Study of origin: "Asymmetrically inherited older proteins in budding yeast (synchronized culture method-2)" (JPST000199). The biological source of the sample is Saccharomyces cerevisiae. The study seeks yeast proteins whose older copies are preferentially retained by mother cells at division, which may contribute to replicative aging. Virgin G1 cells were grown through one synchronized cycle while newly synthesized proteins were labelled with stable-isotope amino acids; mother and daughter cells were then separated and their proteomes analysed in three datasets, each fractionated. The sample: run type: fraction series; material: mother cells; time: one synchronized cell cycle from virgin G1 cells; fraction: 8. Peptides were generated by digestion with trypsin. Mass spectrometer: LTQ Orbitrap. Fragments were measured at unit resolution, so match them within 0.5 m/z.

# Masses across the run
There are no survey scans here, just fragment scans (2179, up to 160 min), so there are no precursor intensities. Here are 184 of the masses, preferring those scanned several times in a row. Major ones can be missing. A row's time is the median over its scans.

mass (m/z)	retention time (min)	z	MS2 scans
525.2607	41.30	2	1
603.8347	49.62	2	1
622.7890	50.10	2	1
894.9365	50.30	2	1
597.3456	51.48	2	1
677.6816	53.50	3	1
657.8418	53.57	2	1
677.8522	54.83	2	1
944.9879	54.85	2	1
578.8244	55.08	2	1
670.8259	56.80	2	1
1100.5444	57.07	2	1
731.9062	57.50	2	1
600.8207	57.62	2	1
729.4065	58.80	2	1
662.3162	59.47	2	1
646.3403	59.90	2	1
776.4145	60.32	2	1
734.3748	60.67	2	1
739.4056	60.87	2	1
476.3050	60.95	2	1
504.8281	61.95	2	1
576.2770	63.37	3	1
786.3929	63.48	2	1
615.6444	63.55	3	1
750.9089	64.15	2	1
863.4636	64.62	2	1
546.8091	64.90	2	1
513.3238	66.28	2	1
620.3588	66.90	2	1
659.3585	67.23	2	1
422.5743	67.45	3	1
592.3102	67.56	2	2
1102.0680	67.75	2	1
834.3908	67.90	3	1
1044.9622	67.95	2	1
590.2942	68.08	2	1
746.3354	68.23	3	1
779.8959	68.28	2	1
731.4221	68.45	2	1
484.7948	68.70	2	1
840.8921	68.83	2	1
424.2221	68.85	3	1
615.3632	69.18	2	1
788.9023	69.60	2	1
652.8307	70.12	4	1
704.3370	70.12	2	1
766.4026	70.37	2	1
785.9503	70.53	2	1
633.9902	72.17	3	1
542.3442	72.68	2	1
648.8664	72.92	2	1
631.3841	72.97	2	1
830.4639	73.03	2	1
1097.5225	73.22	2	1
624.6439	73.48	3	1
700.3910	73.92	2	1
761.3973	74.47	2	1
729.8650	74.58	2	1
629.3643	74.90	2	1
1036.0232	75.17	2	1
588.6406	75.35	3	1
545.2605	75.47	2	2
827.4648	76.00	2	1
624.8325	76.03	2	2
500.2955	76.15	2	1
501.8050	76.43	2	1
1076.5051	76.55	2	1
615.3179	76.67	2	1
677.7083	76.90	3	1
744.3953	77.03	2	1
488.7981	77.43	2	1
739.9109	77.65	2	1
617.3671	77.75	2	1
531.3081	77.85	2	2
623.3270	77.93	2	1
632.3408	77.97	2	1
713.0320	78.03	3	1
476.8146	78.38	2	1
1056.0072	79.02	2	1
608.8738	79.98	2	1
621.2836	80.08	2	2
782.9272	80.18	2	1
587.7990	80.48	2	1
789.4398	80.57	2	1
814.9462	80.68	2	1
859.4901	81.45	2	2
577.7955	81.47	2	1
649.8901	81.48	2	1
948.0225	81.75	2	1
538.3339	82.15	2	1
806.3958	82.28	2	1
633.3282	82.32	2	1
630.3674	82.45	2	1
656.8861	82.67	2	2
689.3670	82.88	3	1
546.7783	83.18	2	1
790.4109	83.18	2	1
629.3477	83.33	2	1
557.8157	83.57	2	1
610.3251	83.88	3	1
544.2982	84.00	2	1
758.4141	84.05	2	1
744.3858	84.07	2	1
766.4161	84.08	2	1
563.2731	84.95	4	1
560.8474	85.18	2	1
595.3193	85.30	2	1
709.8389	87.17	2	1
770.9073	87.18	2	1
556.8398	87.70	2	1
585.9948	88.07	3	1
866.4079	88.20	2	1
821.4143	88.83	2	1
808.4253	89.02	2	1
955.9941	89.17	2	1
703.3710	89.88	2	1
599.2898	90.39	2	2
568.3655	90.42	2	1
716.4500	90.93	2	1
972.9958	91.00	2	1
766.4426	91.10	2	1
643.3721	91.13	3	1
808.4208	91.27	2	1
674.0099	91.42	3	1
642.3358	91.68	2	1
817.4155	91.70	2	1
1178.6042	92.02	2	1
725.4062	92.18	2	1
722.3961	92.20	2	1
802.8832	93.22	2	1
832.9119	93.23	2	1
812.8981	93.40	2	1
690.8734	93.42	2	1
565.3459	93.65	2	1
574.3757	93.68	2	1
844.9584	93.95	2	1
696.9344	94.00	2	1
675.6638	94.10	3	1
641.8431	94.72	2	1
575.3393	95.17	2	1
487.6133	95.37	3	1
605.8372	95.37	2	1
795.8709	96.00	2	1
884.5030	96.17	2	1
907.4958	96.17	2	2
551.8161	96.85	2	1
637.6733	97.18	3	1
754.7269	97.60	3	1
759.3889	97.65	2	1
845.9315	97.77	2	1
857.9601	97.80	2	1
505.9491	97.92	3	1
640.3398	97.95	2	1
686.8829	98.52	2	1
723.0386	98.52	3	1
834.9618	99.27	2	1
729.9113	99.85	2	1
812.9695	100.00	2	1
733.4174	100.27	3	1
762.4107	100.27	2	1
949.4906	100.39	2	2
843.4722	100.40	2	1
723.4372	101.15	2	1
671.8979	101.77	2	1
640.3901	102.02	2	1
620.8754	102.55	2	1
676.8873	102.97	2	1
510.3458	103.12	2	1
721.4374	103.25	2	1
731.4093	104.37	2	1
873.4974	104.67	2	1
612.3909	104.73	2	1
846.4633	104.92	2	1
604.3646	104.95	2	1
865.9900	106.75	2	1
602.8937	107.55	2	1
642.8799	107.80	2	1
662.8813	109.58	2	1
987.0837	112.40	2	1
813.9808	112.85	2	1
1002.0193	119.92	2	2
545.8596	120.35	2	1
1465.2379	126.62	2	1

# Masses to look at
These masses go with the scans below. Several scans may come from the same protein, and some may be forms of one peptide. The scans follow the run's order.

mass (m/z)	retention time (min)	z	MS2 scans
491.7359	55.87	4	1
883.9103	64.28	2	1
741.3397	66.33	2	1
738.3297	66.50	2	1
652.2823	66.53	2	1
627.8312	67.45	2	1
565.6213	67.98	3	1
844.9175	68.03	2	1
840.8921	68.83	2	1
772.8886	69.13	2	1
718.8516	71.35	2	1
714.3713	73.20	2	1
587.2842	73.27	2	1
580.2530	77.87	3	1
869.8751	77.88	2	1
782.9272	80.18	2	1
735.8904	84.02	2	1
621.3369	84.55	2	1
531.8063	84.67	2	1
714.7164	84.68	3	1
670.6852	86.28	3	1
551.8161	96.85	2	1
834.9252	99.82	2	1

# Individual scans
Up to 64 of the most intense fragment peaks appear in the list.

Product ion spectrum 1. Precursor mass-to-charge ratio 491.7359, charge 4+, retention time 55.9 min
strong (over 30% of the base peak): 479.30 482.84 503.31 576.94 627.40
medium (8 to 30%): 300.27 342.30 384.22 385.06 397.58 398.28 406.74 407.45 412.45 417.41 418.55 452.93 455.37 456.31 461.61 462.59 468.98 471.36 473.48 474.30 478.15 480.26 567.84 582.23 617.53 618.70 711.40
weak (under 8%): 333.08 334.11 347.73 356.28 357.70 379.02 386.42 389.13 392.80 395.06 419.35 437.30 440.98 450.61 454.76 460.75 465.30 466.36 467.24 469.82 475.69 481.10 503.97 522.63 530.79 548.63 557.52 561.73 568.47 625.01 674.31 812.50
Assignments: 576.94 = y10^2+, 503.31 = y9^2+, 627.40 = y11^2+, 479.30 = b5-H2O, 452.93 = y8^2+, 471.36 = b9-H2O^2+, 406.74 = b8^2+, 385.06 = y10^3+, 300.27 = y2-H2O, 711.40 = b7, 417.41 = y7^2+, 617.53 = y17^3+, 812.50 = b8, 530.79 = b10^2+
Top hit: NSHTGDVTFTALDTGEHR[Label:13C(6)] [80%]; or anything else [20%]
Protein: Protein ERP5 (ERP5, P38819), if the peptide is right

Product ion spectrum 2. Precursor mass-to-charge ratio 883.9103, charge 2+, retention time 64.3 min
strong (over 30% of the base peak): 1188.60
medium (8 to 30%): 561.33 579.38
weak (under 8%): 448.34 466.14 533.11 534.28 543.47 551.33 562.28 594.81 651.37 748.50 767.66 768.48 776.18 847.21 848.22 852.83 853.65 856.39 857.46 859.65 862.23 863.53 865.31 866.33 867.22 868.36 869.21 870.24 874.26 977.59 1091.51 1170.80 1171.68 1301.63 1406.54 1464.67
Assignments: 1188.60 = y10, 561.33 = b5-H2O, 579.38 = b5, 1301.63 = y11, 594.81 = y10^2+, 651.37 = y11^2+, 448.34 = b4-H2O, 466.14 = b4, 1171.68 = y10-NH3, 863.53 = y7, 748.50 = y6
Top hit: NTSYIPNNDNC[Carbamidomethyl]LSVR [99%]
Protein: Ribosome biogenesis protein UTP30 (UTP30, P36144)

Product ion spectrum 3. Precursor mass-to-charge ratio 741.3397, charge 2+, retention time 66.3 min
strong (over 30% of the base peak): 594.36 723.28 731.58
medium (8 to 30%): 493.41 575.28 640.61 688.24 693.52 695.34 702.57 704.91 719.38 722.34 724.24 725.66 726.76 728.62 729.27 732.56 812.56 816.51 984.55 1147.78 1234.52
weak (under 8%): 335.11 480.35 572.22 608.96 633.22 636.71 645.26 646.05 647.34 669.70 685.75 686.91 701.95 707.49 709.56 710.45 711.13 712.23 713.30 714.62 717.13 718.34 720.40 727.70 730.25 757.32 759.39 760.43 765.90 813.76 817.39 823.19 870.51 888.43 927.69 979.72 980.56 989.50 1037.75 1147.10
Assignments: 984.55 = y9, 1234.52 = y11, 812.56 = y7, 1147.78 = y10, 927.69 = y8, 335.11 = b3, 480.35 = b4-H2O
Top hit: C[Carbamidomethyl]SSYGDLVTSQMK[Label:13C(6)] [65%]; or anything else [35%]
Protein: ATP-dependent helicase FUN30 (FUN30, P31380), if the peptide is right

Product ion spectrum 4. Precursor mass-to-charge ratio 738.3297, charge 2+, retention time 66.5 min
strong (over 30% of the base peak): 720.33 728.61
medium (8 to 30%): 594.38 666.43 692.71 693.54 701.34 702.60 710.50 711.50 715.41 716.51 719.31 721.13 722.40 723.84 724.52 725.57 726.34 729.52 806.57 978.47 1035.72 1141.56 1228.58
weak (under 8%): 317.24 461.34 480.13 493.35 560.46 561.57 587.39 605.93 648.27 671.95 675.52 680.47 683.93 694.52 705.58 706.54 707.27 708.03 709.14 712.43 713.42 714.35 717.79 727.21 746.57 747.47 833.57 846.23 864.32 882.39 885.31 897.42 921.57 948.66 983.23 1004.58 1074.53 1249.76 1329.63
Assignments: 594.38 = y5, 978.47 = y9, 693.54 = y6, 1228.58 = y11, 1141.56 = y10, 806.57 = y7, 493.35 = y4, 921.57 = y8, 882.39 = b8, 694.52 = y6 isotope, 480.13 = b4-H2O, 461.34 = y8^2+, 864.32 = b8-H2O, 675.52 = y6-H2O, 1329.63 = b12, 317.24 = b3-H2O
Top hit: C[Carbamidomethyl]SSYGDLVTSQMK [99%]
Protein: ATP-dependent helicase FUN30 (FUN30, P31380)

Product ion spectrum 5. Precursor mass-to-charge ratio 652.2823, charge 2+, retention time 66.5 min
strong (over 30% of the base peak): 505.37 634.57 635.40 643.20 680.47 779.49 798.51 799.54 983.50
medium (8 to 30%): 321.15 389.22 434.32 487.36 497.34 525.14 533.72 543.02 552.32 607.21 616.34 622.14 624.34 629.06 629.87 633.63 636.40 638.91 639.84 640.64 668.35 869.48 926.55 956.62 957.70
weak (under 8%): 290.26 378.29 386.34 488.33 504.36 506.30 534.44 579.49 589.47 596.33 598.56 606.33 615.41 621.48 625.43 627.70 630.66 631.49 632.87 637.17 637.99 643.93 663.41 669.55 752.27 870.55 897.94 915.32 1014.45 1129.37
Assignments: 643.20 = parent-H2O^2+, 779.49 = y6, 983.50 = y8, 680.47 = y5, 552.32 = y4, 624.34 = b5, 525.14 = b4, 926.55 = y7, 389.22 = y3, 321.15 = b2, 378.29 = b3, 290.26 = y2, 606.33 = b5-H2O, 625.43 = b5 isotope, 663.41 = y5-NH3, 752.27 = b6, 596.33 = a5, 915.32 = b7, 1129.37 = b9, 1014.45 = b8
Top hit: C[Carbamidomethyl]C[Carbamidomethyl]GFVQYVDR [99%]
Protein: Protein NAM8 (NAM8, Q00539)

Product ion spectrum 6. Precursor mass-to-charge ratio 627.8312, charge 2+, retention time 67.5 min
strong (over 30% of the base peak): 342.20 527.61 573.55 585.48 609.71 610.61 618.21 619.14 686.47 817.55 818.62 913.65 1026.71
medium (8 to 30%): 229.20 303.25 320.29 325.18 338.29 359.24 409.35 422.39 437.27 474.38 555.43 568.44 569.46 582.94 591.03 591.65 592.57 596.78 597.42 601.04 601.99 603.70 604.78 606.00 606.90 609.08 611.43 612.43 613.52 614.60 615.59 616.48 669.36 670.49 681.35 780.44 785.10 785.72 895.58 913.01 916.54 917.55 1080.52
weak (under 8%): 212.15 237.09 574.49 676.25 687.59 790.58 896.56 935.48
Assignments: 913.65 = y7, 585.48 = b5, 686.47 = b6, 342.20 = b3, 1026.71 = y8, 568.44 = b5-NH3, 670.49 = y5, 895.58 = y7-H2O, 569.46 = y4, 422.39 = y3, 229.20 = b2, 669.36 = b6-NH3, 687.59 = b6 isotope, 212.15 = b2-NH3
Top hit: NNIQDTFLQR[Label:13C(6)] [99%]
Protein: Outer spore wall protein 7 (OSW7, P43611)

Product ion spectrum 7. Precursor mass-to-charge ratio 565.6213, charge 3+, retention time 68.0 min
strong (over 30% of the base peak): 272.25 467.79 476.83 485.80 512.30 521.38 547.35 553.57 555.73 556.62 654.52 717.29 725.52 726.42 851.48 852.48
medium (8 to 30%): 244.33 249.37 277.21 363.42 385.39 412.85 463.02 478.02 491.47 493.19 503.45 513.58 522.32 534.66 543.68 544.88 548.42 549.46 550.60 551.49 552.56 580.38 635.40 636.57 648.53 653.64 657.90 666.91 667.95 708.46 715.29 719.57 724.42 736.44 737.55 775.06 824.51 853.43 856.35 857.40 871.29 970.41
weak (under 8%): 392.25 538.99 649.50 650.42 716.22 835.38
Assignments: 725.52 = y6, 476.83 = b8-H2O^2+, 654.52 = y5, 521.38 = b9^2+, 512.30 = b9-H2O^2+ or a4, 485.80 = b8^2+, 726.42 = y6 isotope, 666.91 = b11^2+, 363.42 = y3 or y6^2+, 871.29 = b7, 491.47 = y4, 657.90 = b11-H2O^2+, 412.85 = y7^2+, 824.51 = y7, 970.41 = b8
Top hit: EHWSETTVAYQLPK[Label:13C(6)] [99%]
Protein: Glycerol-3-phosphate dehydrogenase [NAD(+)] 2, mitochondrial (GPD2, P41911)

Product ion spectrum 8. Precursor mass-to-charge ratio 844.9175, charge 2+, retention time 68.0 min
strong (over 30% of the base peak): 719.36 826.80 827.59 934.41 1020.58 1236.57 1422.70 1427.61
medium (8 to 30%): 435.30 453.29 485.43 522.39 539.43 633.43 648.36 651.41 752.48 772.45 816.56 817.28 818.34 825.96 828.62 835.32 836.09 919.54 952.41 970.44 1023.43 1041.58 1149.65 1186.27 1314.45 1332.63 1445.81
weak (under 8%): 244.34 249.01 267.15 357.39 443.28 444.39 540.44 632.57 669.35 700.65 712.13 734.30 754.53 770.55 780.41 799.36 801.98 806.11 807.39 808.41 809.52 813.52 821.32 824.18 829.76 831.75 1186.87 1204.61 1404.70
Against scan 7, this peptide measures about 6.02 Da lighter. Recurring here: scan 7's b8. Moved by the same mass: that scan's y4 to 485.43, y5 to 648.36, y6 to 719.36, y7 to 818.34.
Assignments: 719.36 = y6, 1422.70 = y12, 1236.57 = y11, 1020.58 = y9, 1427.61 = b12-H2O, 818.34 = y7, 648.36 = y5, 1023.43 = b9-H2O, 952.41 = b8-H2O, 1314.45 = b11-H2O, 919.54 = y8, 1445.81 = b12, 970.44 = b8, 1149.65 = y10, 435.30 = b3-H2O, 453.29 = b3, 651.41 = b5-H2O, 1041.58 = b9, 1332.63 = b11, 752.48 = b6-H2O, 522.39 = b4-H2O, 836.09 = parent-H2O^2+, 485.43 = y4, 357.39 = y3, 780.41 = y13^2+, 249.01 = b2-H2O, 1204.61 = b10, 267.15 = b2, 1404.70 = y12-H2O, 770.55 = b6, 244.34 = y2, 669.35 = b5, 712.13 = y12^2+
Top hit: EHWSETTVAYQLPK [99%]
Protein: Glycerol-3-phosphate dehydrogenase [NAD(+)] 2, mitochondrial (GPD2, P41911)

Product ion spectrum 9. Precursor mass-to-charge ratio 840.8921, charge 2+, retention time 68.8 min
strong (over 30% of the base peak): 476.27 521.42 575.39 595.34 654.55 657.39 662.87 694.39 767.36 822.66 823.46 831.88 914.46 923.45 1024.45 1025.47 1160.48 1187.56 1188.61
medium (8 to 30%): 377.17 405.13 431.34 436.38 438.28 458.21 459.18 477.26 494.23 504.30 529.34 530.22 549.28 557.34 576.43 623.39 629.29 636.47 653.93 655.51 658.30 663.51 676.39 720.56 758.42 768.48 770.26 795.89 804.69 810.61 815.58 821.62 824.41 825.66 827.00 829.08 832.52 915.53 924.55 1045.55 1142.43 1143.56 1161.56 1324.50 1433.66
Assignments: 1024.45 = y9, 831.88 = parent-H2O^2+, 1187.56 = y10, 476.27 = b5-H2O, 923.45 = y8, 521.42 = y4, 657.39 = b6, 1025.47 = y9 isotope, 914.46 = b9, 1160.48 = b11, 767.36 = y6, 662.87 = y11^2+, 1188.61 = y10 isotope, 720.56 = y12^2+, 768.48 = y6 isotope, 494.23 = b5, 758.42 = b7, 1161.56 = b11 isotope, 1045.55 = b10, 915.53 = b9 isotope, 1433.66 = b13, 924.55 = y8 isotope, 477.26 = b5-H2O isotope, 1142.43 = b11-H2O, 1324.50 = y11, 504.30 = y4-NH3, 629.29 = a6, 658.30 = b6 isotope, 1143.56 = b11-H2O isotope
Top hit: AAVDHYTGVMDC[Carbamidomethyl]LTK [99%]
Protein: Mitochondrial 2-oxodicarboxylate carrier 1 (ODC1, Q03028)

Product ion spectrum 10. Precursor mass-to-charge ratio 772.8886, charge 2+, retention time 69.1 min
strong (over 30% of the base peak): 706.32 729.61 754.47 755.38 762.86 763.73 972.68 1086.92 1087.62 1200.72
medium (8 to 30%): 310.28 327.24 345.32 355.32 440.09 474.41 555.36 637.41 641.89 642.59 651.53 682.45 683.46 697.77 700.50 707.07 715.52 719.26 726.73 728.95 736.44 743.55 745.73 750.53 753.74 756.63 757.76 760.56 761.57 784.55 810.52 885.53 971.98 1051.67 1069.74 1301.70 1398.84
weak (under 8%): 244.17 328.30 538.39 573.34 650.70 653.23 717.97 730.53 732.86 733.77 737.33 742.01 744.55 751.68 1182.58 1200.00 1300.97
Assignments: 1087.62 = y9, 763.73 = parent-H2O^2+, 972.68 = y8, 1200.72 = y10, 651.53 = y11^2+, 1301.70 = y11, 715.52 = y12^2+, 327.24 = b3-H2O, 637.41 = y5, 885.53 = y7, 642.59 = y11-H2O^2+, 474.41 = y4, 784.55 = y6, 345.32 = b3, 555.36 = b5-H2O, 244.17 = b2, 1182.58 = y10-H2O, 573.34 = b5
Top hit: DQTIDSTFYLAHK[Label:13C(6)] [99%]
Protein: Protein NSG2 (NSG2, P53898)

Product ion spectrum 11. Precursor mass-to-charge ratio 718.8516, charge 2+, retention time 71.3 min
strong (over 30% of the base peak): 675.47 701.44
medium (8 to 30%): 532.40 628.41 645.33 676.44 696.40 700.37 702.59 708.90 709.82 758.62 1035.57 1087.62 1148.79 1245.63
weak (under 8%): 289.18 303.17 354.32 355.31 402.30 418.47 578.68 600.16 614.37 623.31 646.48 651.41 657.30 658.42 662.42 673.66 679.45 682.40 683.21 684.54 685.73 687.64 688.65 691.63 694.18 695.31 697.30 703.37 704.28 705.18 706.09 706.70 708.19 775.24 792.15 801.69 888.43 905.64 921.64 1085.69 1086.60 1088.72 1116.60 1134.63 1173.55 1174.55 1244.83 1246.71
Assignments: 709.82 = parent-H2O^2+, 645.33 = y5, 532.40 = y4, 1245.63 = b10-NH3, 758.62 = y6, 628.41 = y5-NH3, 1035.57 = y8, 1148.79 = y9, 921.64 = y7, 303.17 = y2, 646.48 = y5 isotope, 662.42 = b5-NH3, 905.64 = b7, 1244.83 = b10-H2O, 679.45 = b5, 1134.63 = b9, 402.30 = b3, 1246.71 = b10-NH3 isotope, 289.18 = b2, 1116.60 = b9-H2O, 418.47 = y3, 651.41 = a5
Top hit: C[Carbamidomethyl]QLNYLLNDQR [99%]
Protein: Mitochondrial fusion and transport protein UGO1 (UGO1, Q03327)

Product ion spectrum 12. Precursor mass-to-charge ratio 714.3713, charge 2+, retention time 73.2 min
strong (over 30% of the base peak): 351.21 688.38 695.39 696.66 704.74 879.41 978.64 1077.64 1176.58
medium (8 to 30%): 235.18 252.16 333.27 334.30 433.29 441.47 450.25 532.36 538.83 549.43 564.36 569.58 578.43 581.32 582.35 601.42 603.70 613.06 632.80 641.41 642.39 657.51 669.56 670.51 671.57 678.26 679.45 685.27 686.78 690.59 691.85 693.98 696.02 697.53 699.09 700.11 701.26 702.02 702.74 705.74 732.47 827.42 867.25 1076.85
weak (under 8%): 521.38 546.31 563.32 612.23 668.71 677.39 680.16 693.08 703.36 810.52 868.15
Assignments: 1077.64 = y9, 696.66 = b6, 879.41 = y7, 978.64 = y8, 1176.58 = y10, 351.21 = b3, 697.53 = b6 isotope, 601.42 = y5, 252.16 = b2, 732.47 = y6, 450.25 = b4, 827.42 = b7, 549.43 = b5, 334.30 = b3-NH3, 532.36 = b5-NH3, 433.29 = b4-NH3, 235.18 = b2-NH3, 333.27 = b3-H2O, 657.51 = y11^2+, 521.38 = a5, 810.52 = b7-NH3
Top hit: NHVVVFMPEIDK [99%]
Protein: CTP synthase 1 (URA7, P28274)

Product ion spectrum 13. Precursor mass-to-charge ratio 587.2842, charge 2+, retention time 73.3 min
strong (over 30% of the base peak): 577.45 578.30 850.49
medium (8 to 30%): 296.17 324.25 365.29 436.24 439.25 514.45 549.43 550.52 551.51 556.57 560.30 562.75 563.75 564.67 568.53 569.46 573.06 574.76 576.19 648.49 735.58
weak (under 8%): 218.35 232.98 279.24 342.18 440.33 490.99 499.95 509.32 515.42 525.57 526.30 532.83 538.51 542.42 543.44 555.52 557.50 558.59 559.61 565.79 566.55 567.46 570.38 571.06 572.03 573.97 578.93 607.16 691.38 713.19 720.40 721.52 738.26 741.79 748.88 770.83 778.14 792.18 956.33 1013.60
Assignments: 578.30 = parent-H2O^2+, 850.49 = y8, 549.43 = y5, 296.17 = a2, 735.58 = y7, 436.24 = y4, 439.25 = b3, 324.25 = b2, 365.29 = y3, 648.49 = y6, 550.52 = y5 isotope, 607.16 = b5-H2O, 720.40 = b6-H2O, 218.35 = y2, 526.30 = b4, 440.33 = b3 isotope, 738.26 = b6, 1013.60 = y9
Top hit: C[Carbamidomethyl]YDSVIAFAK [99%]
Protein: Mitochondrial inner membrane i-AAA protease supercomplex subunit MGR3 (MGR3, Q04472)

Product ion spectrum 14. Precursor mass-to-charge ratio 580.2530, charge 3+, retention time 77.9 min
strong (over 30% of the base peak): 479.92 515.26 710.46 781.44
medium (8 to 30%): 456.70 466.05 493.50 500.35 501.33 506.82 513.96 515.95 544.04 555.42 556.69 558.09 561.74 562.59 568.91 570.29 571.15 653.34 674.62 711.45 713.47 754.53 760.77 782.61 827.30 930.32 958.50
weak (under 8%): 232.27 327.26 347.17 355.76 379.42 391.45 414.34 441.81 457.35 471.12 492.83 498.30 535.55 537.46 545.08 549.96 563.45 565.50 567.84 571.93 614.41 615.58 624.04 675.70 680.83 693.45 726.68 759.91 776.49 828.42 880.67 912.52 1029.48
Assignments: 710.46 = y6, 515.26 = b4 or b9^2+, 479.92 = b8^2+, 781.44 = y7, 544.04 = b10^2+, 711.45 = y6 isotope, 653.34 = y5, 513.96 = y9^2+, 827.30 = b7, 754.53 = b13^2+, 713.47 = b6, 782.61 = y7 isotope, 958.50 = b8, 456.70 = y8^2+, 391.45 = y7^2+, 379.42 = y3, 624.04 = b11^2+, 680.83 = b12^2+, 614.41 = b5, 327.26 = y5^2+, 355.76 = y6^2+, 828.42 = b7 isotope, 1029.48 = b9, 912.52 = y8, 232.27 = y2, 414.34 = b7^2+
Top hit: DHDFVVNMAGC[Carbamidomethyl]NFGR [99%]
Protein: Probable alpha-1,6-mannosyltransferase MNN10 (MNN10, P50108)

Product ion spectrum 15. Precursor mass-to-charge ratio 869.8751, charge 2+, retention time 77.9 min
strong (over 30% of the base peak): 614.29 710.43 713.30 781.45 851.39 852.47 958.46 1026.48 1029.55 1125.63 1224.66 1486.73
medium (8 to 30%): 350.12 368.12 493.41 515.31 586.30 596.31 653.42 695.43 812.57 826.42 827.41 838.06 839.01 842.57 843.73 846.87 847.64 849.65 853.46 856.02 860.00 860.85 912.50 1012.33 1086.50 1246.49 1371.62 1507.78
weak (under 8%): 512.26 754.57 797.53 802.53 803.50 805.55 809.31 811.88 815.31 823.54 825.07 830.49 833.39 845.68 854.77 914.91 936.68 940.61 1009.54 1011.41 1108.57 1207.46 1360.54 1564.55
The same neutral mass as scan 14, at another charge and at about the same time. Shared peaks include that scan's b7, b8, b9, b13^2+, y5, y6, y7 and y8.
Assignments: 1125.63 = y10, 1026.48 = y9, 710.43 = y6, 781.45 = y7, 1029.55 = b9, 614.29 = b5, 713.30 = b6, 958.46 = b8, 1224.66 = y11, 1486.73 = y13, 912.50 = y8, 1371.62 = y12, 827.41 = b7, 515.31 = b4, 812.57 = y14^2+, 653.42 = y5, 368.12 = b3, 1246.49 = b11, 1086.50 = b10, 1507.78 = b13, 695.43 = b6-H2O, 350.12 = b3-H2O, 596.31 = b5-H2O, 586.30 = a5, 493.41 = y4, 754.57 = b13^2+, 940.61 = b8-H2O, 809.31 = b7-H2O, 1011.41 = b9-H2O, 1207.46 = y11-NH3, 1360.54 = b12, 1009.54 = y9-NH3, 1108.57 = y10-NH3, 1564.55 = b14
Top hit: DHDFVVNMAGC[Carbamidomethyl]NFGR [99%]
Protein: Probable alpha-1,6-mannosyltransferase MNN10 (MNN10, P50108)

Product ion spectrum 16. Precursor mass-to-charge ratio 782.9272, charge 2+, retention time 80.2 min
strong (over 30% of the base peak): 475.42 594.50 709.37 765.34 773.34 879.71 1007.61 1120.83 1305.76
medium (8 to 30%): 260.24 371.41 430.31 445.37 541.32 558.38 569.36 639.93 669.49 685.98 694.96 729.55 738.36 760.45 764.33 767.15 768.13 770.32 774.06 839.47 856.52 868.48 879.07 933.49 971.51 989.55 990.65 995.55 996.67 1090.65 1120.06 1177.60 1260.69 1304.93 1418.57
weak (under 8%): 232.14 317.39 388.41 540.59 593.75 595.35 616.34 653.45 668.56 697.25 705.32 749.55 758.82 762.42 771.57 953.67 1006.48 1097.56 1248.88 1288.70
Assignments: 1007.61 = y9, 1305.76 = y12, 709.37 = y6, 1120.83 = y10, 594.50 = y5, 879.71 = y8, 990.65 = y9-NH3, 774.06 = parent-H2O^2+, 558.38 = b5, 541.32 = b5-NH3, 971.51 = b9, 669.49 = b6-NH3, 989.55 = y9-H2O, 445.37 = b4, 260.24 = b2, 839.47 = b8-NH3, 856.52 = b8, 953.67 = b9-H2O, 668.56 = b6-H2O, 232.14 = a2, 1288.70 = y12-NH3, 1248.88 = y11, 317.39 = b3, 762.42 = y7-H2O, 595.35 = y5 isotope, 653.45 = y12^2+
Top hit: C[Carbamidomethyl]VGQIQVADLSQIK[Label:13C(6)] [99%]
Protein: SVP1-like protein 2 (HSV2, P50079)

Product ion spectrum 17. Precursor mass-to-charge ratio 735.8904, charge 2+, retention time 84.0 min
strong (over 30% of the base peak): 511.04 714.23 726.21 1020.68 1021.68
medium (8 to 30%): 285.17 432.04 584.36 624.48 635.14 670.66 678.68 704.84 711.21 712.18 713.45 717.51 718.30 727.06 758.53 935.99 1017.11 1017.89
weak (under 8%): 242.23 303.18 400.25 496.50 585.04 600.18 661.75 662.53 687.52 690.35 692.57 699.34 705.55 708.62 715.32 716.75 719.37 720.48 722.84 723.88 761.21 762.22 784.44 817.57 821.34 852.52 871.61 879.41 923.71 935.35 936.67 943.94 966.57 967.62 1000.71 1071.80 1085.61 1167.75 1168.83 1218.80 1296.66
Assignments: 713.45 = b6, 758.53 = y7, 678.68 = y12^2+, 871.61 = y8, 1071.80 = y10, 1218.80 = y11, 687.52 = y6, 1000.71 = y9, 600.18 = b5, 784.44 = b7, 1296.66 = b12, 400.25 = b3
Top hit: DHFAELATNAILR [90%]
Protein: T-complex protein 1 subunit beta (CCT2, P39076)

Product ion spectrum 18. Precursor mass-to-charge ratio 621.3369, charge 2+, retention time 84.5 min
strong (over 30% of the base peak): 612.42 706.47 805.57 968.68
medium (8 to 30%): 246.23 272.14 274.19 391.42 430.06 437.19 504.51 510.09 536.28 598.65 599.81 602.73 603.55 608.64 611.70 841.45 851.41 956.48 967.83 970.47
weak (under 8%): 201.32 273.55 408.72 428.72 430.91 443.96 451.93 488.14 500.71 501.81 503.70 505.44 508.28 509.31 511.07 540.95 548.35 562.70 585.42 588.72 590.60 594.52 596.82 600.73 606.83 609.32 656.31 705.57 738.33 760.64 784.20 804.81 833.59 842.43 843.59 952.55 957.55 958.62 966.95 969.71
Assignments: 968.68 = y8, 706.47 = y6, 612.42 = parent-H2O^2+, 805.57 = y7, 246.23 = a2, 437.19 = b3, 274.19 = b2, 536.28 = b4, 851.41 = b7, 391.42 = y3, 504.51 = y4, 508.28 = a4, 969.71 = y8 isotope, 738.33 = b6, 505.44 = y4 isotope
Top hit: C[Carbamidomethyl]IYVSDILPR[Label:13C(6)] [99%]
Protein: Alpha-1,2-mannosyltransferase MNN2 (MNN2, P38069)

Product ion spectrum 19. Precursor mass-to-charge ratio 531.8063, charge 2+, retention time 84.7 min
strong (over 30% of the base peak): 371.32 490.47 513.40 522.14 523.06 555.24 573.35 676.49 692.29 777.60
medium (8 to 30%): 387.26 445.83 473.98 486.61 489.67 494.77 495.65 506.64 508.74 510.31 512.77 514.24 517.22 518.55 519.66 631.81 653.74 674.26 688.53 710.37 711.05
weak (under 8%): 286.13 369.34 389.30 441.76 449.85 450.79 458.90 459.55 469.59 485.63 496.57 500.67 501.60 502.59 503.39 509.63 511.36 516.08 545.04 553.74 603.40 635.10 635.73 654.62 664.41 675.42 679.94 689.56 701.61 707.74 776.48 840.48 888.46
Assignments: 371.32 = b3, 692.29 = y6, 676.49 = b6, 523.06 = parent-H2O^2+, 387.26 = y3, 603.40 = y5-H2O, 369.34 = y3-H2O, 888.46 = b8
Top hit: VRDAFSIVR [85%]; or anything else [15%]
Protein: Peroxisomal long-chain fatty acid import protein 1 (PXA2, P34230)

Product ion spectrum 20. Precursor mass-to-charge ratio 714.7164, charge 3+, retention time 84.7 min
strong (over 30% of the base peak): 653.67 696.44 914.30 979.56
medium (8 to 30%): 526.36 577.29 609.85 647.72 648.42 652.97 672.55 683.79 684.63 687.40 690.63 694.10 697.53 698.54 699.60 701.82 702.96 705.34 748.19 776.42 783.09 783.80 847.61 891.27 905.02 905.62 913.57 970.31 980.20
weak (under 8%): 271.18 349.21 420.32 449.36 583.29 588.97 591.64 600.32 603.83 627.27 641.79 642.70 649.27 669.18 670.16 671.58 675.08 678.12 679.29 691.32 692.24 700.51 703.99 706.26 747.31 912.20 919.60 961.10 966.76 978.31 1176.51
Assignments: 847.61 = y17^2+, 683.79 = y13^2+ or b13^2+, 652.97 = y19^3+, 905.02 = y18^2+, 690.63 = y20^3+, 783.09 = b15^2+, 583.29 = y11^2+
Top hit: AIM[Oxidation]DLGASVTFRSKAMGALGK at M+2 [85%]; or anything else [15%]
Protein: DNA polymerase epsilon catalytic subunit A (POL2, P21951)

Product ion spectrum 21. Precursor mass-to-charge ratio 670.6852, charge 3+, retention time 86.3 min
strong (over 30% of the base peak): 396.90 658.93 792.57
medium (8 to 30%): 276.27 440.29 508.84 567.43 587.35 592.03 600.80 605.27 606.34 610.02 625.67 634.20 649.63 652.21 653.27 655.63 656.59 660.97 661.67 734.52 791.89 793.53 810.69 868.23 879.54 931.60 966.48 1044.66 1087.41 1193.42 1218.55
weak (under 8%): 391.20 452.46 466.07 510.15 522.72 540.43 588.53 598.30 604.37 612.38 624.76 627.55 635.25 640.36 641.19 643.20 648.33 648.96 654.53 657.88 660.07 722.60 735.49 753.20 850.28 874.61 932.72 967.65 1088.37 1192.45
Assignments: 792.57 = y7, 396.90 = y7^2+, 966.48 = y9, 610.02 = b11^2+, 931.60 = b8, 793.53 = y7 isotope, 567.43 = y5, 1044.66 = b9, 1218.55 = b11, 440.29 = y8^2+, 879.54 = y8, 600.80 = b11-H2O^2+, 649.63 = b12-H2O^2+, 540.43 = y10^2+, 874.61 = y16^2+, 932.72 = b8 isotope, 654.53 = y12-H2O^2+, 722.60 = b13^2+, 967.65 = y9 isotope
Top hit: YVGIHDFVISSPQGLDTR[Label:13C(6)] [99%]
Protein: Alpha-factor-transporting ATPase (STE6, P12866)

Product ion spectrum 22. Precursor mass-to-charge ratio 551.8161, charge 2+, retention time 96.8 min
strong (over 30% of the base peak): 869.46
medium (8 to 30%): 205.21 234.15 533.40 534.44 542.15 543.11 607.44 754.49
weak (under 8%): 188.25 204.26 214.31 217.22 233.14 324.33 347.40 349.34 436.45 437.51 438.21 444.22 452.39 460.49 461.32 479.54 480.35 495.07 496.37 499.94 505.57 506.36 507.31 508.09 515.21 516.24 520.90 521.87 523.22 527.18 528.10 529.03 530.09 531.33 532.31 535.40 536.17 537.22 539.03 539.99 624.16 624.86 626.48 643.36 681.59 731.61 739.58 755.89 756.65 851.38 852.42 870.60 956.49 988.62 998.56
Assignments: -
Top hit: none found

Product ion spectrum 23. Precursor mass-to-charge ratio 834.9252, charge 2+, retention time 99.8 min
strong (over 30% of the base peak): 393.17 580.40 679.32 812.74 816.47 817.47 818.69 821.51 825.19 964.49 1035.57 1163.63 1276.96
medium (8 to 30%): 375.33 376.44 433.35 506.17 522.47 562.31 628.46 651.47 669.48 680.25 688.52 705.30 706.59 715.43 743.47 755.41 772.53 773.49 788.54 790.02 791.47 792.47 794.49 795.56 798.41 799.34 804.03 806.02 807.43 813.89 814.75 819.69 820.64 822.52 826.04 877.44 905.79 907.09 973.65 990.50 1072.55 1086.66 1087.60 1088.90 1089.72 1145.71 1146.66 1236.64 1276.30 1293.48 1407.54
Assignments: 964.49 = y9, 1163.63 = y11, 1035.57 = y10, 580.40 = y5, 393.17 = b3, 1276.96 = y12, 679.32 = y6, 1089.72 = b10, 705.30 = b6, 1236.64 = b11, 1146.66 = y11-NH3, 433.35 = y4, 680.25 = y6 isotope, 1145.71 = y11-H2O, 562.31 = y5-H2O, 506.17 = b4, 990.50 = b9, 1293.48 = b12, 1072.55 = b10-NH3, 877.44 = b8, 376.44 = y3
Top hit: NFMIQAGDIVFGTQK [99%]
Protein: Peptidyl-prolyl cis-trans isomerase CYP7 (CPR7, P47103)

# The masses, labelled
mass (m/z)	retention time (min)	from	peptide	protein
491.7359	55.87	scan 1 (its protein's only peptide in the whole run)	NSHTGDVTFTALDTGEHR[Label:13C(6)] (uncertain)	ERP5, if the peptide is right (rests on one peptide)
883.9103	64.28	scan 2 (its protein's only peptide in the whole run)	NTSYIPNNDNC[Carbamidomethyl]LSVR	UTP30 (rests on one peptide)
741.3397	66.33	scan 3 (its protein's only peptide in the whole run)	C[Carbamidomethyl]SSYGDLVTSQMK[Label:13C(6)] (uncertain)	FUN30, if the peptide is right (rests on one peptide)
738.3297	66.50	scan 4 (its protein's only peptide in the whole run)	C[Carbamidomethyl]SSYGDLVTSQMK	FUN30 (rests on one peptide)
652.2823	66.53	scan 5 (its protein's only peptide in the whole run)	C[Carbamidomethyl]C[Carbamidomethyl]GFVQYVDR	NAM8 (rests on one peptide)
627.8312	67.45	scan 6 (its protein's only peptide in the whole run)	NNIQDTFLQR[Label:13C(6)]	OSW7 (rests on one peptide)
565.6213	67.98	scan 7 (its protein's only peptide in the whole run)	EHWSETTVAYQLPK[Label:13C(6)]	GPD2 (rests on one peptide)
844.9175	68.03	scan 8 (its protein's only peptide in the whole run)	EHWSETTVAYQLPK	GPD2 (rests on one peptide)
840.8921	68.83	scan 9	AAVDHYTGVMDC[Carbamidomethyl]LTK	ODC1
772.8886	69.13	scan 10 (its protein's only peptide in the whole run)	DQTIDSTFYLAHK[Label:13C(6)]	NSG2 (rests on one peptide)
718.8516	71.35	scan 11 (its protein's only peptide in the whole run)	C[Carbamidomethyl]QLNYLLNDQR	UGO1 (rests on one peptide)
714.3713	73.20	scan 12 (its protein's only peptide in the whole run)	NHVVVFMPEIDK	URA7 (rests on one peptide)
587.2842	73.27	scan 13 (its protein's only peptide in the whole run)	C[Carbamidomethyl]YDSVIAFAK	MGR3 (rests on one peptide)
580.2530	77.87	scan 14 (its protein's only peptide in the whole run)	DHDFVVNMAGC[Carbamidomethyl]NFGR	MNN10 (rests on one peptide)
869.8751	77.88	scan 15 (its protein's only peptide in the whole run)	DHDFVVNMAGC[Carbamidomethyl]NFGR	MNN10 (rests on one peptide)
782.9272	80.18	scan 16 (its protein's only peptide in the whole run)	C[Carbamidomethyl]VGQIQVADLSQIK[Label:13C(6)]	HSV2 (rests on one peptide)
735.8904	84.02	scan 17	DHFAELATNAILR	CCT2
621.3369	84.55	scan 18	C[Carbamidomethyl]IYVSDILPR[Label:13C(6)]	MNN2
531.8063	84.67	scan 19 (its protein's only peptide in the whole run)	VRDAFSIVR	PXA2 (rests on one peptide)
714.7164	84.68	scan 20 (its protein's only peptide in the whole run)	AIM[Oxidation]DLGASVTFRSKAMGALGK at M+2	POL2 (rests on one peptide)
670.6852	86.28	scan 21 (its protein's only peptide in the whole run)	YVGIHDFVISSPQGLDTR[Label:13C(6)]	STE6 (rests on one peptide)
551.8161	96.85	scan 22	unassigned	-
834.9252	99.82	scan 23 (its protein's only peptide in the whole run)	NFMIQAGDIVFGTQK	CPR7 (rests on one peptide)